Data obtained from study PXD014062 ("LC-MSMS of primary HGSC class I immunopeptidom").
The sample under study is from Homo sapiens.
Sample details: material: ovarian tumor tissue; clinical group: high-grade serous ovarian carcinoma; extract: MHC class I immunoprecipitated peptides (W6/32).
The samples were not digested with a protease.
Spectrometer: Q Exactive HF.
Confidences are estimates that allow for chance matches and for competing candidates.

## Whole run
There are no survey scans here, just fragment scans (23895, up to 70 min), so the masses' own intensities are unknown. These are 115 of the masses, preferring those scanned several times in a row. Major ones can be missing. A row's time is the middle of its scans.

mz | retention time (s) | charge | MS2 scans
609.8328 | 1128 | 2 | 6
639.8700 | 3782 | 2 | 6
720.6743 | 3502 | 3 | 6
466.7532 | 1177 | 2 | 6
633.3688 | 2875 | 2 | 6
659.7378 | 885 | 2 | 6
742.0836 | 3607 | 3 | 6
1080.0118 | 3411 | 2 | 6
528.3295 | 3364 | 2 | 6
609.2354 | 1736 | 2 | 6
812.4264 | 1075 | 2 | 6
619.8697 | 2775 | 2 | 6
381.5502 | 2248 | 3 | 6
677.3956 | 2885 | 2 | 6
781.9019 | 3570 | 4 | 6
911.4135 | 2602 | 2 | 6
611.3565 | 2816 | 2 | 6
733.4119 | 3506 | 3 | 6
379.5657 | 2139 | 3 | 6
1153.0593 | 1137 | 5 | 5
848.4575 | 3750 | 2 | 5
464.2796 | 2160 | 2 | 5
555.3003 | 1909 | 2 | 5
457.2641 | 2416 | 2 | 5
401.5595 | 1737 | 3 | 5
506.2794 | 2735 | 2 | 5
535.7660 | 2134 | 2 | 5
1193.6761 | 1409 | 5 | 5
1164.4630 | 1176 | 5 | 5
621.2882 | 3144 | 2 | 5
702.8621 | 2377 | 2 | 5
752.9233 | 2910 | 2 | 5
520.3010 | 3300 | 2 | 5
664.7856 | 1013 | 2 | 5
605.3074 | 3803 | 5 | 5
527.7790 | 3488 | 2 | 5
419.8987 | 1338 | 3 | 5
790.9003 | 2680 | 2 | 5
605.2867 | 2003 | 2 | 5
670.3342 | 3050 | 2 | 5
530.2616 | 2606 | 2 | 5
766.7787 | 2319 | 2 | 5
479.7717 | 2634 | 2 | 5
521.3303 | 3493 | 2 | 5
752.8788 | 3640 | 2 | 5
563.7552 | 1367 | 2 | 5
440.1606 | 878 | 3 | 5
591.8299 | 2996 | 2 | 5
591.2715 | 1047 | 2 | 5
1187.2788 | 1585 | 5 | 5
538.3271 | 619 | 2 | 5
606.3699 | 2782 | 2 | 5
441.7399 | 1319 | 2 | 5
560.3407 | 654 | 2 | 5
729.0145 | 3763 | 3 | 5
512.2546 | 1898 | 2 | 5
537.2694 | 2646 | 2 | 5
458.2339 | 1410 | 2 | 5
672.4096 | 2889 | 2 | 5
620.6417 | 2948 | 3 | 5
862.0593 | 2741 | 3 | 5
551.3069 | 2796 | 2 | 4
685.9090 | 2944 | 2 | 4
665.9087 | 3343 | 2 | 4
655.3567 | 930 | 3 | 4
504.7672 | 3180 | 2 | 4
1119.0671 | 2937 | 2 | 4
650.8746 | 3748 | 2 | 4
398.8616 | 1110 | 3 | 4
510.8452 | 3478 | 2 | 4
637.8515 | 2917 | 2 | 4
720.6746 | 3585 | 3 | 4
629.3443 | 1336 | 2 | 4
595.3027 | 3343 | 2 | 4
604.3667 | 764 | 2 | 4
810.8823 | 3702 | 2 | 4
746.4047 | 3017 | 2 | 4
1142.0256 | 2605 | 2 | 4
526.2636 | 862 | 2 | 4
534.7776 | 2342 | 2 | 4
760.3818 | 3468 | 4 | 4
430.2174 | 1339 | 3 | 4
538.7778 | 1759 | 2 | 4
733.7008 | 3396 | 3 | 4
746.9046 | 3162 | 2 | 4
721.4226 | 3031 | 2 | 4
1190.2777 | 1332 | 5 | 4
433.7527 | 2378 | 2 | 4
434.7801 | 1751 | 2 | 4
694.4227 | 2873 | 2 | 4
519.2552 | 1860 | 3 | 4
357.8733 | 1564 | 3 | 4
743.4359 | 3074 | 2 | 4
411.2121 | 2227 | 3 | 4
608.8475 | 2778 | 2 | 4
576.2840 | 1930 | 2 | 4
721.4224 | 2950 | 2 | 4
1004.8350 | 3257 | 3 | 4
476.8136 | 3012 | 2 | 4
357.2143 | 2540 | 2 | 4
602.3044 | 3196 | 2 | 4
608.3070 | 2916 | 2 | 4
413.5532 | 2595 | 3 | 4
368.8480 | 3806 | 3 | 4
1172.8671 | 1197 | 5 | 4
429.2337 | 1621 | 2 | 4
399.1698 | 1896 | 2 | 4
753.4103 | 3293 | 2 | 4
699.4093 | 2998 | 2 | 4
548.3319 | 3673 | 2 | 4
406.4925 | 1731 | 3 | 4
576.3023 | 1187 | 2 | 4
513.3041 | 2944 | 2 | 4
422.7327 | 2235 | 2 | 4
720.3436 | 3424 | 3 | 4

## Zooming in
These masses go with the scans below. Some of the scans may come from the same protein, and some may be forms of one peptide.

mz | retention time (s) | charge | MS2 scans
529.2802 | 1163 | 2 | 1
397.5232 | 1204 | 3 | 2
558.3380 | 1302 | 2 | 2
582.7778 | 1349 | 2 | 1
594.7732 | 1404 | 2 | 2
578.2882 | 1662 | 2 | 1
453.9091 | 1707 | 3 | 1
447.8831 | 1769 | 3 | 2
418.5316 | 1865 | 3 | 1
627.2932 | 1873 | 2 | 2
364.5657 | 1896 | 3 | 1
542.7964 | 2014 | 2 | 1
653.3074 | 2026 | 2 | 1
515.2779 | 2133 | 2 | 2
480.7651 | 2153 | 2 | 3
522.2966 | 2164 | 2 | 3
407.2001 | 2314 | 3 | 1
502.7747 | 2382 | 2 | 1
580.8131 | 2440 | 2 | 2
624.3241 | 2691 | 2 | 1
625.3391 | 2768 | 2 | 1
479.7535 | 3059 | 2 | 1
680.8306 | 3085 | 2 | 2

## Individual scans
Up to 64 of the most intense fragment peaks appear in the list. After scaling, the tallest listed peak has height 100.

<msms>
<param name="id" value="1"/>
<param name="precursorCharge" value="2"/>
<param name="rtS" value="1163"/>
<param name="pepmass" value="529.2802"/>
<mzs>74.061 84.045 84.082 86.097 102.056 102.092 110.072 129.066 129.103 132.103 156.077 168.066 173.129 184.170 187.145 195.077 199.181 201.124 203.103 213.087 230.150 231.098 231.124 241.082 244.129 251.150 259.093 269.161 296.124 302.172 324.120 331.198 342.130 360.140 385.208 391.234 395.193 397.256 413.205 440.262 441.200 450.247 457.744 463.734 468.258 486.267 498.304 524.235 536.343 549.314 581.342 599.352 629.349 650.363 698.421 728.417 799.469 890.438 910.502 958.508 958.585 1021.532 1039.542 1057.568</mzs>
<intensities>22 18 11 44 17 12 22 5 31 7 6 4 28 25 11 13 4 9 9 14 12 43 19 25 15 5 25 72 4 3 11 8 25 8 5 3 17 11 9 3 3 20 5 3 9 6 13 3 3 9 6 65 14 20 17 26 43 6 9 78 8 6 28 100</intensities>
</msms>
Peak identities:
- y(1) +I, 132.10
- y(2) +H, 269.16
- y(3) +K, 397.26
- y(4) +T, 498.30
- y(5) +T, 599.35
- y(6) +V, 698.42
- y(7) +T, 799.47
- b(2) +EE, 259.09
- b(3) +T, 360.14
- b(8)++, 463.73
- y(2)-H2O, 251.15
- y(5)-H2O, 581.34
- y(7)-H2O++, 391.23
- y(8)-H2O, 910.50
- b(2)-H2O, 241.08
- b(3)-H2O, 342.13
- b(4)-H2O, 441.20
- a(1), 102.06
- a(2), 231.10
- TV-CO internal, 173.13
- TV internal, 201.12
- TT internal, 203.10
- TK internal, 230.15
- TVT internal, 302.17
- TTK internal, 331.20
- TTKH internal, 468.26
- imm(T), 74.06
- imm(E-H2O), 84.05
- imm(K-NH3), 84.08
- imm(L/I), 86.10
- imm(H), 110.07
Suggested sequence: EETVTTKHI
Probability: 0.99
Source protein: Clathrin interactor 1 (CLINT1, Q14677)

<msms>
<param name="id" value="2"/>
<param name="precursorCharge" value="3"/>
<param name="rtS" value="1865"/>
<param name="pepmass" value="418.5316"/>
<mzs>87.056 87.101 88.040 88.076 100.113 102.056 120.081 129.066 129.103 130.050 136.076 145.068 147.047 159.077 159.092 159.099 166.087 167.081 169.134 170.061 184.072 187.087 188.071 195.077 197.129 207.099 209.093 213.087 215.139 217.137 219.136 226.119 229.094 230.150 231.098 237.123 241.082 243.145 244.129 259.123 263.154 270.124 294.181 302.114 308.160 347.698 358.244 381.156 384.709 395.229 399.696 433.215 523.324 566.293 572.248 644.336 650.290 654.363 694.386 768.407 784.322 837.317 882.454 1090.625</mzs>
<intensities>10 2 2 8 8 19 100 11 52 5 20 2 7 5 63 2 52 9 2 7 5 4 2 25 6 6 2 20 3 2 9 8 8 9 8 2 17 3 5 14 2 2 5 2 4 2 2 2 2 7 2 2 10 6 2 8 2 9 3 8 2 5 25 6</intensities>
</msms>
Peak identities:
- y(1) +F, 166.09
- y(2) +A, 237.12
- y(5) +NKS, 566.29
- y(6) +K, 694.39
- y(6)++, 347.70
- b(2)-H2O, 241.08
- b(6)-H2O, 784.32
- a(1), 102.06
- a(2), 231.10
- SA internal, 159.08
- KN internal, 243.15
- DK internal, 244.13
- WD internal, 302.11
- imm(N), 87.06
- imm(D), 88.04
- imm(F), 120.08
- imm(W), 159.09
Suggested sequence: EEWDKNKSAF
Probability: 0.90
Source protein: Clathrin interactor 1 (CLINT1, Q14677)

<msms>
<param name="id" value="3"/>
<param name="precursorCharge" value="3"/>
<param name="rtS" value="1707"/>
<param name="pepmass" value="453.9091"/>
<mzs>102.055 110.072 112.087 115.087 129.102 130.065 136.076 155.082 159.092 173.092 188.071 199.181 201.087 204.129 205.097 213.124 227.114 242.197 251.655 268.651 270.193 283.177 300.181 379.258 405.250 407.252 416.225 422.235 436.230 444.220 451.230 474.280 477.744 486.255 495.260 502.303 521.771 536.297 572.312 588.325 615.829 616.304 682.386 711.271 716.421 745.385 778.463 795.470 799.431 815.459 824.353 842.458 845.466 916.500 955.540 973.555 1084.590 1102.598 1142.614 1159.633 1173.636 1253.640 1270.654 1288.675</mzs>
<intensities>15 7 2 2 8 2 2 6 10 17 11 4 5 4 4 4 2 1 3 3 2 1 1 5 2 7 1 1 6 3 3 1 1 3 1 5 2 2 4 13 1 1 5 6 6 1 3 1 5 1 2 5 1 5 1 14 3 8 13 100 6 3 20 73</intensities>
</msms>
Peak identities:
- y(1) +W, 205.10
- y(3) +RL, 474.28
- y(4) +N, 588.33
- y(5) +K, 716.42
- y(6) +E, 845.47
- y(7) +A, 916.50
- y(9) +SR, 1159.63
- y(10) +E, 1288.68
- b(2) +AE, 201.09
- b(4) +SR, 444.22
- b(9)++, 521.77
- y(9)-NH3, 1142.61
- y(10)-H2O, 1270.65
- a(2), 173.09
- a(4), 416.23
- RL-CO internal, 242.20
- RL internal, 270.19
- imm(E), 102.06
- imm(R-NH3), 112.09
- imm(W), 159.09
Suggested sequence: AESRAEKNRLW
Probability: 0.99
Source protein: Sulfhydryl oxidase 1 (QSOX1, O00391)

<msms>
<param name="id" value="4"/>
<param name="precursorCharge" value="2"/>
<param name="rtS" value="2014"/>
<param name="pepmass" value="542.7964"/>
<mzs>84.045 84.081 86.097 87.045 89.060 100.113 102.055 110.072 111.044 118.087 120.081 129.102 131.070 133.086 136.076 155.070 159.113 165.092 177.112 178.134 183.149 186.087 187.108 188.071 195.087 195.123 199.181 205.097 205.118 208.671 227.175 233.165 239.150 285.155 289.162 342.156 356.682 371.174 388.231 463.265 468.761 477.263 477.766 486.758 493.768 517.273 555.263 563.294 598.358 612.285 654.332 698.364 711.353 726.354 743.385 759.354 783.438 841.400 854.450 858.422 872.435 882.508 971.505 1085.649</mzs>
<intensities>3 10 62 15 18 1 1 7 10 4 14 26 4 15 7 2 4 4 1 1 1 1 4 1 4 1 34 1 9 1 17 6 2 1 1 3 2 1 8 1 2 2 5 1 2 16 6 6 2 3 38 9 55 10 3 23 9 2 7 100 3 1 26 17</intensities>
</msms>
Peak identities:
- y(1) +V, 118.09
- y(3) +NR, 388.23
- y(4) +E, 517.27
- y(5) +H, 654.33
- y(6) +G, 711.35
- y(7) +F, 858.42
- y(8) +L, 971.51
- b(2) +IL, 227.18
- y(7)-NH3, 841.40
- a(2), 199.18
- GH internal, 195.09
- FG internal, 205.10
- FGH internal, 342.16
- imm(E-H2O), 84.05
- imm(L/I), 86.10
- imm(E), 102.06
- imm(H), 110.07
- imm(F), 120.08
Suggested sequence: ILFGHENRV
Probability: 0.99
Source protein: Guanine nucleotide-binding protein subunit beta-5 (GNB5, O14775)

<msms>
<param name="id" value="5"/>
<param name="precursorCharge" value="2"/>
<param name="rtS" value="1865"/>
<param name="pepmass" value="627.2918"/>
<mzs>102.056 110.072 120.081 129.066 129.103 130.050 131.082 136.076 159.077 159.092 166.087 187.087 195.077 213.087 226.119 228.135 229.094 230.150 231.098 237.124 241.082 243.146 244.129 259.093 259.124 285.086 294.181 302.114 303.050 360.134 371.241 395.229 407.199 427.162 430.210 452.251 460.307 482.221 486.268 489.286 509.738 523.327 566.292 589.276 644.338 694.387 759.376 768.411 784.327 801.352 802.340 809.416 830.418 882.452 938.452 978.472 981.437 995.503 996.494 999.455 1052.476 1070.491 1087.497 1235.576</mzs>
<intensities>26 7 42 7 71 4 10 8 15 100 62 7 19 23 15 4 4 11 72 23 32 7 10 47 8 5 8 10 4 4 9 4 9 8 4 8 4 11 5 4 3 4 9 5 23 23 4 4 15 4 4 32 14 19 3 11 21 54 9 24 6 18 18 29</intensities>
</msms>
The same neutral mass as scan 2, in a different charge state and at about the same time. Shared peaks include that scan's y(1), y(2), y(5) and y(6).
Peak identities:
- y(1) +F, 166.09
- y(2) +A, 237.12
- y(4) +KS, 452.25
- y(5) +N, 566.29
- y(6) +K, 694.39
- y(7) +D, 809.42
- y(8) +W, 995.50
- b(2) +EE, 259.09
- b(6), 802.34
- y(8)-NH3, 978.47
- b(2)-H2O, 241.08
- b(3)-H2O, 427.16
- b(6)-H2O, 784.33
- b(8)-H2O, 999.46
- b(9)-H2O, 1070.49
- a(1), 102.06
- a(2), 231.10
- SA-CO internal, 131.08
- SA internal, 159.08
- KN internal, 243.15
- DK internal, 244.13
- WD internal, 302.11
- KNK internal, 371.24
- WDK internal, 430.21
- DKNK internal, 486.27
- imm(F), 120.08
- imm(W), 159.09
Suggested sequence: EEWDKNKSAF
Probability: 0.99
Source protein: Clathrin interactor 1 (CLINT1, Q14677)

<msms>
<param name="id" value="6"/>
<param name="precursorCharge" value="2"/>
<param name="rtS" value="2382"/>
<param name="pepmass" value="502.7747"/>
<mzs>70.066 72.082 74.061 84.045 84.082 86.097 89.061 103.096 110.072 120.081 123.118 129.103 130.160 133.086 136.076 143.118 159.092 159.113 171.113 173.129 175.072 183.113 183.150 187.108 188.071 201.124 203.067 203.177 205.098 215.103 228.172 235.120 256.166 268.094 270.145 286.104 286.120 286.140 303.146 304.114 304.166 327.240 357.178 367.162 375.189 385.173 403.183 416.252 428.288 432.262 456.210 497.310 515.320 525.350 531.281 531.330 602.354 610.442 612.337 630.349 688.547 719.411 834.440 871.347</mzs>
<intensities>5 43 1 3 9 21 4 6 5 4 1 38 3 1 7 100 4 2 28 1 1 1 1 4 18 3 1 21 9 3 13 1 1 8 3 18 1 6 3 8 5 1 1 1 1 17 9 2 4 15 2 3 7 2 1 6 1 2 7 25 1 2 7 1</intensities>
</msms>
Peak identities:
- y(1) +W, 205.10
- y(2) +V, 304.17
- y(3) +K, 432.26
- y(4) +V, 531.33
- y(6) +ST, 719.41
- y(7) +D, 834.44
- b(2) +AV, 171.11
- b(3) +D, 286.14
- b(5)-H2O, 456.21
- a(2), 143.12
- TV-CO internal, 173.13
- DS-CO internal, 175.07
- TV-H2O internal, 183.11
- VD-CO internal, 187.11
- TV internal, 201.12
- DS internal, 203.07
- VD internal, 215.10
- VK internal, 228.17
- DST-H2O internal, 286.10
- DST internal, 304.11
- VKV internal, 327.24
- VDST internal, 403.18
- STVK internal, 416.25
- TVKV internal, 428.29
- imm(V), 72.08
- imm(T), 74.06
- imm(K-NH3), 84.08
- imm(W), 159.09
Suggested sequence: AVDSTVKVW
Probability: 0.99
Source protein: E3 ubiquitin-protein ligase TRAF7 (TRAF7, Q6Q0C0)

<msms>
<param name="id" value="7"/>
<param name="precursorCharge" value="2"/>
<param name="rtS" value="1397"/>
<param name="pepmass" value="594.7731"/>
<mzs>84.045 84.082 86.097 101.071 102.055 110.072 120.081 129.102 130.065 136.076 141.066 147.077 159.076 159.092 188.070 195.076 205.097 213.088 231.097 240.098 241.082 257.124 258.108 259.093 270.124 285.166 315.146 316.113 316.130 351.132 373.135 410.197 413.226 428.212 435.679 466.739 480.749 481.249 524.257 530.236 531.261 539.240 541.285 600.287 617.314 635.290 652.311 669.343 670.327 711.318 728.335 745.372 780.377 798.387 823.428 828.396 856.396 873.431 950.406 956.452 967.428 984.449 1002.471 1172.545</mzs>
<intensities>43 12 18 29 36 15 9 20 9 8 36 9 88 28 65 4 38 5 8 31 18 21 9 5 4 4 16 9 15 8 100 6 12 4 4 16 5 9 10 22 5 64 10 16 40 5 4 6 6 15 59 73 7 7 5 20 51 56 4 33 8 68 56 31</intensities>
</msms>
Peak identities:
- y(1) +W, 205.10
- y(4) +RQQ, 617.31
- y(5) +Q, 745.37
- y(6) +Q, 873.43
- y(7) +E, 1002.47
- b(3) +GEE, 316.11
- b(6) +QQR, 728.34
- b(7) +Q, 856.40
- b(8) +Q, 984.45
- y(2)-H2O, 315.15
- y(2)-NH3, 316.13
- y(4)-NH3, 600.29
- b(8)-NH3, 967.43
- a(2), 159.08
- a(7), 828.40
- a(8), 956.45
- EE-CO internal, 231.10
- EQ-H2O internal, 240.10
- EE-H2O internal, 241.08
- QQ internal, 257.12
- EQ internal, 258.11
- EE internal, 259.09
- QR internal, 285.17
- QQR internal, 413.23
- QQRQ internal, 541.29
- imm(E-H2O), 84.05
- imm(Q), 101.07
- imm(E), 102.06
- imm(W), 159.09
Suggested sequence: GEEQQRQQW
Probability: 0.99
Source protein: Probable E3 ubiquitin-protein ligase IRF2BPL (IRF2BPL, Q9H1B7)

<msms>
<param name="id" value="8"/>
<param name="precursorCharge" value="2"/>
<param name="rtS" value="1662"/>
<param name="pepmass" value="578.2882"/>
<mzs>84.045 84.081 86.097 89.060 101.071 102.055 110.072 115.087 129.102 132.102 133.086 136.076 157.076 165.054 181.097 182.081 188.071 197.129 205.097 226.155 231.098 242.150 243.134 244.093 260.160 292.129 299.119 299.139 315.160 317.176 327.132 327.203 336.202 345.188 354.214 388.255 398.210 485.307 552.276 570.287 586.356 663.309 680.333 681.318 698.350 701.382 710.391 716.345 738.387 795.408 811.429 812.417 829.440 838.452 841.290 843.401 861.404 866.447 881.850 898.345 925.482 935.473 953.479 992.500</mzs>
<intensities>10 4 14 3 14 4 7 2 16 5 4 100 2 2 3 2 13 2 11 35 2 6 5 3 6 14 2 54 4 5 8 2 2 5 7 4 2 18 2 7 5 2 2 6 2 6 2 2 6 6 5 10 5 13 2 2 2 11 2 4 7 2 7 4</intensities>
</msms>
Peak identities:
- y(1) +I, 132.10
- y(2) +Q, 260.16
- y(3) +K, 388.26
- y(4) +P, 485.31
- y(5) +T, 586.36
- y(6) +D, 701.38
- y(7) +Q, 829.44
- y(8) +Y, 992.50
- b(2) +YY, 327.13
- y(2)-H2O, 242.15
- y(2)-NH3, 243.13
- y(7)-H2O, 811.43
- y(7)-NH3, 812.42
- a(2), 299.14
- PK internal, 226.16
- QD internal, 244.09
- TPK internal, 327.20
- PKQ internal, 354.21
- imm(Q-NH3), 84.05
- imm(K-NH3), 84.08
- imm(L/I), 86.10
- imm(Q), 101.07
- imm(Y), 136.08
Suggested sequence: YYQDTPKQI
Probability: 0.99
Source protein: Nucleolar protein 16 (NOP16, Q9Y3C1)
Likely co-fragmented peptide: TSRPPAQGASW/2 at m/z 579.29, with y(1) 205.10, y(2) 292.13, b(3) 345.19, b(7) 738.39, b(8) 795.41, b(9) 866.45, b(10) 953.48

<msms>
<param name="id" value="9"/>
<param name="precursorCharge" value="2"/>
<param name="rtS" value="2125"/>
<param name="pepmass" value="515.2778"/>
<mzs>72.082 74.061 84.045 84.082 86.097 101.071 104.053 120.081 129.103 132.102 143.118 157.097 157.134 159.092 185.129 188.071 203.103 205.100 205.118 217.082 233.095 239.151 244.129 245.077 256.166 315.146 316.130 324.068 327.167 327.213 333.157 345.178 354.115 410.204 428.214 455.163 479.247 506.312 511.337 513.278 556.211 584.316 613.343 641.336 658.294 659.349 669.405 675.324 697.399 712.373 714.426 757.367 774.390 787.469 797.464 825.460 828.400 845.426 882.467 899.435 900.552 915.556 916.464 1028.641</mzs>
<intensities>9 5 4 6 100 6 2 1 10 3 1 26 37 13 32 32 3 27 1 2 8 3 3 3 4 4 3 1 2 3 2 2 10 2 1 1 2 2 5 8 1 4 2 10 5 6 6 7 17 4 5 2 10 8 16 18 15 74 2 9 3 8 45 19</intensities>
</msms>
Peak identities:
- y(1) +W, 205.10
- y(2) +Q, 333.16
- y(5) +RGE, 675.32
- y(6) +V, 774.39
- y(7) +A, 845.43
- y(8) +A, 916.46
- b(2) +LA, 185.13
- b(3) +A, 256.17
- b(5) +VR, 511.34
- b(7) +GE, 697.40
- b(8) +Q, 825.46
- y(2)-H2O, 315.15
- y(2)-NH3, 316.13
- y(5)-NH3, 658.29
- y(6)-NH3, 757.37
- y(7)-NH3, 828.40
- y(8)-NH3, 899.44
- a(2), 157.13
- a(7), 669.41
- a(8), 797.46
- AVR internal, 327.21
- imm(V), 72.08
- imm(E-H2O), 84.05
- imm(L/I), 86.10
- imm(Q), 101.07
- imm(W), 159.09
Suggested sequence: LAAVRGEQW
Probability: 0.99
Source protein: Cytochrome b-245 light chain (CYBA, P13498)

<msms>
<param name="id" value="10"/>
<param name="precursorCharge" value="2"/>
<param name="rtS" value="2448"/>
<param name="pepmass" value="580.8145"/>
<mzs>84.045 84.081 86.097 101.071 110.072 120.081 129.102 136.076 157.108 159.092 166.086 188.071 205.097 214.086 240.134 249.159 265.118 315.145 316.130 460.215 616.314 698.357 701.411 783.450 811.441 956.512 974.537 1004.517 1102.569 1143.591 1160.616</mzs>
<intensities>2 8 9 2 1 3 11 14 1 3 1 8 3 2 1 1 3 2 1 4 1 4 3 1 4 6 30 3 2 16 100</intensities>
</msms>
Peak identities:
- y(1) +W, 205.10
- y(5), 701.41
- y(8) +STD, 1004.52
- b(4), 460.22
- b(5) +R, 616.31
- y(2)-H2O, 315.15
- y(2)-NH3, 316.13
- b(6)-NH3, 698.36
- b(7)-NH3, 811.44
- parent, 1160.62
- imm(Q-NH3), 84.05
- imm(L/I), 86.10
- imm(Q), 101.07
- imm(W), 159.09
Suggested sequence: RSTDRVLQW
Probability: 0.99
Source protein: Kelch domain-containing protein 2 (KLHDC2, Q9Y2U9)

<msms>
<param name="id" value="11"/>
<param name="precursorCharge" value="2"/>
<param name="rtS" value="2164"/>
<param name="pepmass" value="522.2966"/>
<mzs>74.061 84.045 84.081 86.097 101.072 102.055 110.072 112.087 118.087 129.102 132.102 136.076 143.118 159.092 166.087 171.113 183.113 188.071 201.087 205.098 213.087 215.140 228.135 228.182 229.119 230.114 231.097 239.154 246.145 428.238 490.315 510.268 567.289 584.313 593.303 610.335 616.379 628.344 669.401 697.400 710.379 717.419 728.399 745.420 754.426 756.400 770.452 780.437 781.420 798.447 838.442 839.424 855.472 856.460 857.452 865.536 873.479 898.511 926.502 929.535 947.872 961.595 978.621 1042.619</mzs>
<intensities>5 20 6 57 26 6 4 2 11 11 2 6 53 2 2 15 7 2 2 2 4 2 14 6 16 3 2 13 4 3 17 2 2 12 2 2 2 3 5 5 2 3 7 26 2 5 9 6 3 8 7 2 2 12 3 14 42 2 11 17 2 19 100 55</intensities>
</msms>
Peak identities:
- y(1) +V, 118.09
- y(2) +Q, 246.15
- y(5) +RLT, 616.38
- y(6) +E, 745.42
- y(7) +Q, 873.48
- b(2) +GL, 171.11
- b(5) +QER, 584.31
- b(6) +L, 697.40
- b(7) +T, 798.45
- b(8) +Q, 926.50
- y(2)-H2O, 228.14
- y(2)-NH3, 229.12
- y(6)-NH3, 728.40
- y(7)-H2O, 855.47
- y(7)-NH3, 856.46
- y(7)-H2O++, 428.24
- b(5)-NH3, 567.29
- b(7)-H2O, 780.44
- b(7)-NH3, 781.42
- a(2), 143.12
- a(6), 669.40
- a(7), 770.45
- a(8), 898.51
- LT internal, 215.14
- TQ internal, 230.11
- imm(T), 74.06
- imm(E-H2O), 84.05
- imm(L/I), 86.10
- imm(Q), 101.07
- imm(E), 102.06
- imm(R-NH3), 112.09
Suggested sequence: GLQERLTQV
Probability: 0.99
Source protein: Serine/threonine-protein kinase MRCK gamma (CDC42BPG, Q6DT37)

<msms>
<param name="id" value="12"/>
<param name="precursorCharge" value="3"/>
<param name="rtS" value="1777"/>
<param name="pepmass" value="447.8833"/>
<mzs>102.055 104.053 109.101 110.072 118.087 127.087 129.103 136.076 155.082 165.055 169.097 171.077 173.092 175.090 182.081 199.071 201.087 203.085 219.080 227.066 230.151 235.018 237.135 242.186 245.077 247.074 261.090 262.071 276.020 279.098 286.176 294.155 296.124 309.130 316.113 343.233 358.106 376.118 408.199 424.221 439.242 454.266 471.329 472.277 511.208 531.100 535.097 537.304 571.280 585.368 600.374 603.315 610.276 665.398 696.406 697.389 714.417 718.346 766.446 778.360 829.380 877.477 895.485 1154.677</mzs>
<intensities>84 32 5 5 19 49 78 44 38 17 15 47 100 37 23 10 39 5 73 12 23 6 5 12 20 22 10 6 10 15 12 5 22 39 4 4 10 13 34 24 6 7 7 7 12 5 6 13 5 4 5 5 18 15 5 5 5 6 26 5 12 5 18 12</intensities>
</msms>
Peak identities:
- y(1) +Y, 182.08
- y(2) +N, 296.12
- y(3) +K, 424.22
- y(4) +I, 537.30
- y(5) +K, 665.40
- y(6) +T, 766.45
- y(7) +E, 895.49
- y(9)++ +DM, 571.28
- b(2) +AE, 201.09
- b(3) +D, 316.11
- y(2)-NH3, 279.10
- y(7)-H2O, 877.48
- y(7)-H2O++, 439.24
- a(2), 173.09
- TKI internal, 343.23
- EDM-H2O internal, 358.11
- EDM internal, 376.12
- TKIK internal, 471.33
- ETKI internal, 472.28
- imm(E), 102.06
- imm(M), 104.05
- imm(Y), 136.08
Suggested sequence: AEDMETKIKNY
Probability: 0.99
Source protein: Cytochrome c oxidase subunit 6B1 (COX6B1, P14854)

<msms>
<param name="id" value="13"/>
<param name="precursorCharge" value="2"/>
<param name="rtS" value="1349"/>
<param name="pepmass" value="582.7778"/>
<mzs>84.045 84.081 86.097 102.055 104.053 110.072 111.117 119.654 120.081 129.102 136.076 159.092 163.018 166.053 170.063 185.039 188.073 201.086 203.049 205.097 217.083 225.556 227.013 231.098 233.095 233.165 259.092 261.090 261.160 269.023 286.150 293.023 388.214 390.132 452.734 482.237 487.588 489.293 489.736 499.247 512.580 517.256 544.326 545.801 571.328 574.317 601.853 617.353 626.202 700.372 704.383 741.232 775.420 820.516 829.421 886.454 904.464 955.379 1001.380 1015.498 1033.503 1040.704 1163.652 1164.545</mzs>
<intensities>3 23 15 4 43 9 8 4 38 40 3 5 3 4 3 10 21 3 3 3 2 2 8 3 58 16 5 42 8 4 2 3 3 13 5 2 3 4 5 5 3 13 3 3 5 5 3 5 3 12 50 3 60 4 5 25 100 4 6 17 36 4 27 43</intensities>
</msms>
Peak identities:
- y(1) +W, 205.10
- y(3) +RK, 489.29
- y(4) +Q, 617.35
- y(5) +S, 704.38
- y(6) +A, 775.42
- y(6)++, 388.21
- y(7) +E, 904.46
- y(7)++, 452.73
- y(8) +E, 1033.50
- y(8)++, 517.26
- b(2) +ME, 261.09
- b(3) +E, 390.13
- y(7)-H2O, 886.45
- y(8)-H2O, 1015.50
- a(2), 233.10
- parent, 1164.55
- EA internal, 201.09
- EE-CO internal, 231.10
- EE internal, 259.09
- imm(E-H2O), 84.05
- imm(K-NH3), 84.08
- imm(E), 102.06
- imm(M), 104.05
- imm(W), 159.09
Suggested sequence: MEEASQRKW
Probability: 0.99
Source protein: Cyclin-dependent kinase inhibitor 1B (CDKN1B, P46527)

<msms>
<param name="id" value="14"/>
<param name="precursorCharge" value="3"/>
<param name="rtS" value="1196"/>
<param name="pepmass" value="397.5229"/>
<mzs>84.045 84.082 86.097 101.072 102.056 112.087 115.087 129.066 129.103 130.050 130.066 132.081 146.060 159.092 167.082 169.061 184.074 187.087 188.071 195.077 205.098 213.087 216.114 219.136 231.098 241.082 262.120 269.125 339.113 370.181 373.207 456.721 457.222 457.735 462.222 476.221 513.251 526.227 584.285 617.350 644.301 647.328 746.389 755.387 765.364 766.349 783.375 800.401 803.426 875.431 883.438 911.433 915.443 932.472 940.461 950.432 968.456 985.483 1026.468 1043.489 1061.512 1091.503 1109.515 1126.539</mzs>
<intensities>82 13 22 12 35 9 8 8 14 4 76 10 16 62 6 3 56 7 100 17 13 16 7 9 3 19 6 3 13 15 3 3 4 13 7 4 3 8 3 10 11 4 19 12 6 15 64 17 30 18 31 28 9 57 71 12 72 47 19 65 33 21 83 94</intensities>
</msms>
Peak identities:
- y(1) +W, 205.10
- y(2) +G, 262.12
- y(5) +TRQ, 647.33
- y(6) +R, 803.43
- y(7) +E, 932.47
- y(8) +E, 1061.51
- y(1)-H2O, 187.09
- y(7)-NH3, 915.44
- y(7)-H2O++, 457.74
- b(2)-H2O, 241.08
- b(4)-H2O, 526.23
- b(6)-H2O, 783.38
- b(7)-H2O, 911.43
- b(8)-H2O, 968.46
- a(1), 102.06
- a(2), 231.10
- imm(E-H2O), 84.05
- imm(Q), 101.07
- imm(R-NH3), 112.09
- imm(W), 159.09
Suggested sequence: EEERTRQGW
Probability: 0.99
Source protein: Activator of 90 kDa heat shock protein ATPase homolog 1 (AHSA1, O95433)

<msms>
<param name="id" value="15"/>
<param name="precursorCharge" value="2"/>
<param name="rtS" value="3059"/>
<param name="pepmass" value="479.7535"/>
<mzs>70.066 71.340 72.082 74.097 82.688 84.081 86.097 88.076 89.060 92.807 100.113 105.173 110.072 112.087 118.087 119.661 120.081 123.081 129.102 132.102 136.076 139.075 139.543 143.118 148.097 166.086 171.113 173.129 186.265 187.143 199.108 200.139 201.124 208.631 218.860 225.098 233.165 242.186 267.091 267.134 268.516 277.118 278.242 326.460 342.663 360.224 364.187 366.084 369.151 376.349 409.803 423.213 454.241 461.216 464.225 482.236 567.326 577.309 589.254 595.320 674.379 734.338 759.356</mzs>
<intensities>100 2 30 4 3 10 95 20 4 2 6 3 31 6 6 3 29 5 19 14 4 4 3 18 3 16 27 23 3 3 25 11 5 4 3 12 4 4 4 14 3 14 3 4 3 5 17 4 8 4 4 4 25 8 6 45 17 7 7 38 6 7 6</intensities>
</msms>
Peak identities:
- y(1) +F, 166.09
- y(2) +T, 267.13
- y(3) +P, 364.19
- b(2) +HS, 225.10
- b(4) +SG, 369.15
- b(5) +I, 482.24
- b(6) +L, 595.32
- b(5)-H2O, 464.23
- b(6)-H2O, 577.31
- a(5), 454.24
- a(6), 567.33
- GI-CO internal, 143.12
- GI internal, 171.11
- PT internal, 199.11
- imm(P), 70.07
- imm(L/I), 86.10
- imm(H), 110.07
- imm(F), 120.08
Suggested sequence: HSSGILPTF
Probability: 0.99
Source protein: Protein capicua homolog (CIC, Q96RK0)

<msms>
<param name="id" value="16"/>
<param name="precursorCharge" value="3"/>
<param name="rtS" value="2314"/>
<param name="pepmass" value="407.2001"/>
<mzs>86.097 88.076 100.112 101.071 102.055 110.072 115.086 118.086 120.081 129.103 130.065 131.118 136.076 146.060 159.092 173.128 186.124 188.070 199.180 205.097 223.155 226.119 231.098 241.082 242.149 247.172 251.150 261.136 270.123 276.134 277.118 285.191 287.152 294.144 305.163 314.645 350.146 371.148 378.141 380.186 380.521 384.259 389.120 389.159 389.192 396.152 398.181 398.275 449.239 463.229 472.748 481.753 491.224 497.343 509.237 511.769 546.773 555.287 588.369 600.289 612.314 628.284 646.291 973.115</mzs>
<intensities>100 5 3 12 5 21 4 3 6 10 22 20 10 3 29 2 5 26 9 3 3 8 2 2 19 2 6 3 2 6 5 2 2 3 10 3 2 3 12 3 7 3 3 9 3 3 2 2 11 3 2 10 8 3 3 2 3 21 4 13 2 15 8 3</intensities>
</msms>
Peak identities:
- y(1) +W, 205.10
- b(3) +EEH, 396.15
- b(4) +I, 509.24
- b(5) +H, 646.29
- b(6)++ +I, 380.19
- y(7)-NH3++, 472.75
- b(2)-H2O, 241.08
- b(3)-H2O, 378.14
- b(4)-H2O, 491.22
- b(5)-H2O, 628.28
- b(5)-H2O++, 314.65
- a(1), 102.06
- a(2), 231.10
- HI-CO internal, 223.16
- IQ internal, 242.15
- HI internal, 251.15
- imm(L/I), 86.10
- imm(Q), 101.07
- imm(H), 110.07
- imm(W), 159.09
Suggested sequence: EEHIHIQQW
Probability: 0.99
Source protein: PDZ domain-containing protein 8 (PDZD8, Q8NEN9)

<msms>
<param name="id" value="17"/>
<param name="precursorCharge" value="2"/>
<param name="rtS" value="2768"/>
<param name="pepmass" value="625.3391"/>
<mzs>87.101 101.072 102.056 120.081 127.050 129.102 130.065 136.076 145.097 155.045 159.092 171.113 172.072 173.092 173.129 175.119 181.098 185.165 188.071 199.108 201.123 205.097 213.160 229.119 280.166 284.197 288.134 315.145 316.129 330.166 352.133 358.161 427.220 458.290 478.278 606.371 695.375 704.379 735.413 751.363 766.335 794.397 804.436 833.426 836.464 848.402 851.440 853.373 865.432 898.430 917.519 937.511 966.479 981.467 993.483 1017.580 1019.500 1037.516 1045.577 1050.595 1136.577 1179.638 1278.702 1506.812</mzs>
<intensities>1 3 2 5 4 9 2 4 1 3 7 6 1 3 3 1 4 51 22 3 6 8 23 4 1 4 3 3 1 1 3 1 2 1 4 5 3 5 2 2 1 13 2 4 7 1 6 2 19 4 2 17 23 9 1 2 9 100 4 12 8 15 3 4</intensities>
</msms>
Peak identities:
- y(1) +W, 205.10
- y(6), 794.40
- y(7) +A, 865.43
- y(8) +T, 966.48
- y(9) +A, 1037.52
- y(10) +V, 1136.58
- b(2) +IV, 213.16
- b(3) +A, 284.20
- b(9), 917.52
- b(10) +Q, 1045.58
- y(2)-H2O, 315.15
- y(2)-NH3, 316.13
- y(7)-NH3, 848.40
- y(9)-H2O, 1019.50
- a(2), 185.17
- a(10), 1017.58
- AT-CO internal, 145.10
- VA internal, 171.11
- AT internal, 173.09
- imm(Q), 101.07
- imm(F), 120.08
- imm(W), 159.09
Suggested sequence: IVATAGRFTQW
Probability: 0.99
Source protein: Cytochrome b-245 light chain (CYBA, P13498)

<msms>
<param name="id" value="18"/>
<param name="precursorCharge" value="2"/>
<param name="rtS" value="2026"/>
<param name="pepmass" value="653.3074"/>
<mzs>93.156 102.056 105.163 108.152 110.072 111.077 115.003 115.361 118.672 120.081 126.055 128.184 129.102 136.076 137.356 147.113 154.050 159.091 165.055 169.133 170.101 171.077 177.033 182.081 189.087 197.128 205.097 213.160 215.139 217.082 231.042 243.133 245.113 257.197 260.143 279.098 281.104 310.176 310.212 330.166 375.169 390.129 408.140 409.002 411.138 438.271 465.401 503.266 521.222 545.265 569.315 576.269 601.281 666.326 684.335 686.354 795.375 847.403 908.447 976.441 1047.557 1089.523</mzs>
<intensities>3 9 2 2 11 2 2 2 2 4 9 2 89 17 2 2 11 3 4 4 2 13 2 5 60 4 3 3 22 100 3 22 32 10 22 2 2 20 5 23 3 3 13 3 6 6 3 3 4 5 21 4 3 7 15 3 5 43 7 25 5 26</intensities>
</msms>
Peak identities:
- y(1) +Y, 182.08
- y(2) +K, 310.18
- y(3) +K, 438.27
- y(4) +M, 569.32
- y(5) +D, 684.34
- y(6) +Y, 847.40
- y(7) +E, 976.44
- y(8) +L, 1089.52
- y(8)++, 545.27
- b(2) +SE, 217.08
- b(3) +L, 330.17
- y(5)-H2O, 666.33
- y(9)-NH3++, 601.28
- a(2), 189.09
- EL-CO internal, 215.14
- EL internal, 243.13
- KK internal, 257.20
- MK internal, 260.14
- YD internal, 279.10
- DMK internal, 375.17
- EYD-H2O internal, 390.13
- EYD internal, 408.14
- DMKK internal, 503.27
- LEYD internal, 521.22
- imm(E), 102.06
- imm(Y), 136.08
Suggested sequence: SELEYDMKKY
Probability: 0.99
Source protein: Condensin-2 complex subunit D3 (NCAPD3, P42695)

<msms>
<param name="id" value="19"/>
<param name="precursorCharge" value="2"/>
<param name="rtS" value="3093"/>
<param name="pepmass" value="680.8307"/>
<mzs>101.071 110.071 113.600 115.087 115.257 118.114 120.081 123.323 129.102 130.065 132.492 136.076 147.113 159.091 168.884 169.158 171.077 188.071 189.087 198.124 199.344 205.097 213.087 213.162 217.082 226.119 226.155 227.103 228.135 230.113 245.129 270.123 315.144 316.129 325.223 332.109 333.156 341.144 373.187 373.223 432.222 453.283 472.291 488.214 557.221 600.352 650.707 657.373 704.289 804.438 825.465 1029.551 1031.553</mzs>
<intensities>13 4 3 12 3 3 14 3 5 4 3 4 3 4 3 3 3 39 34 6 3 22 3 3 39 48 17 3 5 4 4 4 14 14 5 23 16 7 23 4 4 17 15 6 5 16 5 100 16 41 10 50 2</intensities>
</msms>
Peak identities:
- y(1) +W, 205.10
- y(2) +Q, 333.16
- y(3) +V, 432.22
- y(5) +PK, 657.37
- y(6) +F, 804.44
- y(8) +PQ, 1029.55
- b(2) +SE, 217.08
- b(3) +D, 332.11
- b(5) +PQ, 557.22
- b(6) +F, 704.29
- y(2)-H2O, 315.14
- y(2)-NH3, 316.13
- a(2), 189.09
- PQ-CO internal, 198.12
- DP internal, 213.09
- PQ internal, 226.12
- PK internal, 226.16
- VQ internal, 228.14
- FP internal, 245.13
- PKV internal, 325.22
- DPQ internal, 341.14
- PQF internal, 373.19
- FPK internal, 373.22
- PKVQ internal, 453.28
- FPKV internal, 472.29
- DPQF internal, 488.21
- imm(Q), 101.07
- imm(F), 120.08
- imm(W), 159.09
Suggested sequence: SEDPQFPKVQW
Probability: 0.99
Source protein: Sulfhydryl oxidase 1 (QSOX1, O00391)

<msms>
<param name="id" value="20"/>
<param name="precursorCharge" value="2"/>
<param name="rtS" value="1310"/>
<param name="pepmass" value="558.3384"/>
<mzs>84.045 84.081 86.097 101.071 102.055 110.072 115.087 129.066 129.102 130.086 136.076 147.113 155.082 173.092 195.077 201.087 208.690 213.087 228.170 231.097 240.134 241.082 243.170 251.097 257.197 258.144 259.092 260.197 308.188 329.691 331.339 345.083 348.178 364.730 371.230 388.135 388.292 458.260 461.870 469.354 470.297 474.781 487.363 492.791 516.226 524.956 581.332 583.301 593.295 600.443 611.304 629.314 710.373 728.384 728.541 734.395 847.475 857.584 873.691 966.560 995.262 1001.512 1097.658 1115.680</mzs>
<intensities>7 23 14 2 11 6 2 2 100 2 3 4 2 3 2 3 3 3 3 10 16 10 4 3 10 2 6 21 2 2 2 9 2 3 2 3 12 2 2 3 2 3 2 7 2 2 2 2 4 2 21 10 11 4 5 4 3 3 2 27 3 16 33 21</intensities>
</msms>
Peak identities:
- y(2) +KL, 260.20
- y(3) +K, 388.29
- y(4) +V, 487.36
- y(5) +I, 600.44
- y(6) +K, 728.54
- y(7) +E, 857.58
- b(2) +EE, 259.09
- b(3) +E, 388.14
- b(4) +K, 516.23
- b(5) +I, 629.31
- b(6) +V, 728.38
- b(8)++ +KK, 492.79
- y(2)-NH3, 243.17
- b(2)-H2O, 241.08
- b(5)-H2O, 611.30
- b(6)-H2O, 710.37
- b(8)-H2O, 966.56
- a(1), 102.06
- a(2), 231.10
- EKI internal, 371.23
- EKIV internal, 470.30
- imm(E-H2O), 84.05
- imm(K-NH3), 84.08
- imm(L/I), 86.10
Suggested sequence: EEEKIVKKL
Probability: 0.99
Source protein: Sickle tail protein homolog (KIAA1217, Q5T5P2)

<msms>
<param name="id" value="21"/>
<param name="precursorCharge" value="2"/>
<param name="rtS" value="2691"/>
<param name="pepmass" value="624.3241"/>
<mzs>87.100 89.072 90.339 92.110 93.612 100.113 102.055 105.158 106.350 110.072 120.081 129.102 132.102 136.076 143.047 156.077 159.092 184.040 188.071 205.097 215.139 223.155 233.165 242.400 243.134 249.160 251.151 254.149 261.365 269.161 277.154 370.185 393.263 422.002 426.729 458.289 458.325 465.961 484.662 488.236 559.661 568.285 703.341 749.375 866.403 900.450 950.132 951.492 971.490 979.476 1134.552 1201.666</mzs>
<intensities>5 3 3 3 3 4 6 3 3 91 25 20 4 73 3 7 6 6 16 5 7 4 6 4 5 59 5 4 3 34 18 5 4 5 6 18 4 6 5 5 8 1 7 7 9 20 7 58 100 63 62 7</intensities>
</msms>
Peak identities:
- y(1) +I, 132.10
- y(2) +H, 269.16
- y(7), 900.45
- y(8) +A, 971.49
- y(9) +Y, 1134.55
- b(2) +IY, 277.15
- b(6), 749.38
- b(8) +MV, 979.48
- y(2)-H2O, 251.15
- a(2), 249.16
- a(8), 951.49
- imm(H), 110.07
- imm(Y), 136.08
Suggested sequence: IYANMRMVHI
Probability: 0.99
Source protein: Ataxin-2 (ATXN2, Q99700)

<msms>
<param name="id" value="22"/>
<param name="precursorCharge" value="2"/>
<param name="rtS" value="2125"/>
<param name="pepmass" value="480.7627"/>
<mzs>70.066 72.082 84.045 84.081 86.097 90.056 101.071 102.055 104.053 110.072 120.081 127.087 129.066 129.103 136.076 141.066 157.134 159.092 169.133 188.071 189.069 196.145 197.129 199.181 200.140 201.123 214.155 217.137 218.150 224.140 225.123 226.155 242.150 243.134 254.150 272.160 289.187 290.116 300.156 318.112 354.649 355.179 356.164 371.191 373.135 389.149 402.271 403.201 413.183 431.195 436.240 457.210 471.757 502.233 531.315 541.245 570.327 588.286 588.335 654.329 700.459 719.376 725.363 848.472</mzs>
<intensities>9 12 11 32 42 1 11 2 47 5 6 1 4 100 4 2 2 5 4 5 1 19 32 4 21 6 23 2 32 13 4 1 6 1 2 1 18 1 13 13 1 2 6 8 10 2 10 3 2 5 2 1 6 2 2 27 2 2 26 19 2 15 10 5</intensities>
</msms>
Peak identities:
- y(1) +A, 90.06
- y(2) +K, 218.15
- y(3) +A, 289.19
- y(4) +I, 402.27
- y(5) +E, 531.32
- y(6) +G, 588.34
- y(7) +M, 719.38
- b(2) +QL, 242.15
- b(8)++, 436.24
- y(2)-H2O, 200.14
- y(2)-NH3, 201.12
- y(3)-NH3, 272.16
- y(6)-H2O, 570.33
- b(2)-H2O, 224.14
- b(2)-NH3, 225.12
- b(3)-H2O, 355.18
- b(3)-NH3, 356.16
- b(4)-NH3, 413.18
- b(5)-H2O, 541.25
- b(6)-H2O, 654.33
- b(7)-H2O, 725.36
- a(1), 101.07
- a(2), 214.16
- parent-H2O++, 471.76
- MG internal, 189.07
- EI internal, 243.13
- GEI internal, 300.16
- MGE internal, 318.11
- GEIA internal, 371.19
- LMGE internal, 431.20
- imm(E-H2O), 84.05
- imm(K-NH3), 84.08
- imm(L/I), 86.10
- imm(E), 102.06
- imm(M), 104.05
Suggested sequence: QLMGEIAKA
Probability: 0.99
Source protein: Clathrin interactor 1 (CLINT1, Q14677)

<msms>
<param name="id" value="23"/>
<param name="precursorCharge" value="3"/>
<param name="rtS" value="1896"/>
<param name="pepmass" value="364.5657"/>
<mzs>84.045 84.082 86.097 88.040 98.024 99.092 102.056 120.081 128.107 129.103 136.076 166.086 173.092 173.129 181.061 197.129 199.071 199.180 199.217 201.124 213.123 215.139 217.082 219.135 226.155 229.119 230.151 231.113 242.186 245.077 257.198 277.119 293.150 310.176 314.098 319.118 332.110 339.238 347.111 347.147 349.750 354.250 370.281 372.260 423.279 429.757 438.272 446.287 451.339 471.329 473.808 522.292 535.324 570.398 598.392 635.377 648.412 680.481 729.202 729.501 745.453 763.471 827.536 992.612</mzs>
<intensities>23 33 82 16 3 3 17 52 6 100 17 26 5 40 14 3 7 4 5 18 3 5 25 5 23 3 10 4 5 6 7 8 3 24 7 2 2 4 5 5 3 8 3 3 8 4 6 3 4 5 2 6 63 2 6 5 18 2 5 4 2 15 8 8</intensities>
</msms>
Peak identities:
- y(1) +F, 166.09
- y(4) +KVE, 522.29
- y(5) +I, 635.38
- y(6) +K, 763.47
- y(7)++ +K, 446.29
- y(8) +T, 992.61
- b(2) +VT, 201.12
- b(5) +KKI, 570.40
- b(6)++ +K, 349.75
- y(2)-H2O, 277.12
- b(6)-H2O, 680.48
- a(2), 173.13
- KKI internal, 370.28
- TKKI internal, 471.33
- imm(E-H2O), 84.05
- imm(K-NH3), 84.08
- imm(L/I), 86.10
- imm(E), 102.06
- imm(F), 120.08
Suggested sequence: VTKKIKVEF
Probability: 0.99
Source protein: PDZ domain-containing protein 8 (PDZD8, Q8NEN9)

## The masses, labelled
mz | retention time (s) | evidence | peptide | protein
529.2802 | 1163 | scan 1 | EETVTTKHI | CLINT1
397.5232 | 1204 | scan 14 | EEERTRQGW | AHSA1
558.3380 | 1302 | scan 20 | EEEKIVKKL | KIAA1217
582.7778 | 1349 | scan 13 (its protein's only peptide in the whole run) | MEEASQRKW | CDKN1B (rests on one peptide)
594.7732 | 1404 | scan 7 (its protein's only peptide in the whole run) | GEEQQRQQW | IRF2BPL (rests on one peptide)
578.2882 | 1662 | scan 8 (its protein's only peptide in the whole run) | YYQDTPKQI | NOP16 (rests on one peptide)
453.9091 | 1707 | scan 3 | AESRAEKNRLW | QSOX1
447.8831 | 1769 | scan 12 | AEDMETKIKNY | COX6B1
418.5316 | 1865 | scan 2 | EEWDKNKSAF | CLINT1
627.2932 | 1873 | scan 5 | EEWDKNKSAF | CLINT1
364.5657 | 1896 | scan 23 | VTKKIKVEF | PDZD8
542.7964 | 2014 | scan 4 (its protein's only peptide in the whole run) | ILFGHENRV | GNB5 (rests on one peptide)
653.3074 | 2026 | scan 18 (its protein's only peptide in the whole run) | SELEYDMKKY | NCAPD3 (rests on one peptide)
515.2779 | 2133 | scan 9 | LAAVRGEQW | CYBA
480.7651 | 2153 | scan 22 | QLMGEIAKA | CLINT1
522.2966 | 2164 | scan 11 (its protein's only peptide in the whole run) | GLQERLTQV | CDC42BPG (rests on one peptide)
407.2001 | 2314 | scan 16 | EEHIHIQQW | PDZD8
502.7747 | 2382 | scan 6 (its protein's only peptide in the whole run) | AVDSTVKVW | TRAF7 (rests on one peptide)
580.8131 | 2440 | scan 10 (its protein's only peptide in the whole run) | RSTDRVLQW | KLHDC2 (rests on one peptide)
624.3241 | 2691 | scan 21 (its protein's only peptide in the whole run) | IYANMRMVHI | ATXN2 (rests on one peptide)
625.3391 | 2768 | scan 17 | IVATAGRFTQW | CYBA
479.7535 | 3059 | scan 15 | HSSGILPTF | CIC
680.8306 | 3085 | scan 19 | SEDPQFPKVQW | QSOX1

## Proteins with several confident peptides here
- Scans 1, 2, 5 and 22: 3 peptides of Clathrin interactor 1 (CLINT1, Q14677). These scans cover residues 42-50, 186-195 and 254-262 of its 625 residues.
- Scans 3 and 19: 2 peptides of Sulfhydryl oxidase 1 (QSOX1, O00391). These scans cover residues 493-503 and 653-663 of its 747 residues.
- Scans 9 and 17: 2 peptides of Cytochrome b-245 light chain (CYBA, P13498). These scans cover residues 26-36 and 123-131 of its 195 residues.
- Scans 16 and 23: 2 peptides of PDZ domain-containing protein 8 (PDZD8, Q8NEN9). These scans cover residues 119-127 and 308-316 of its 1154 residues.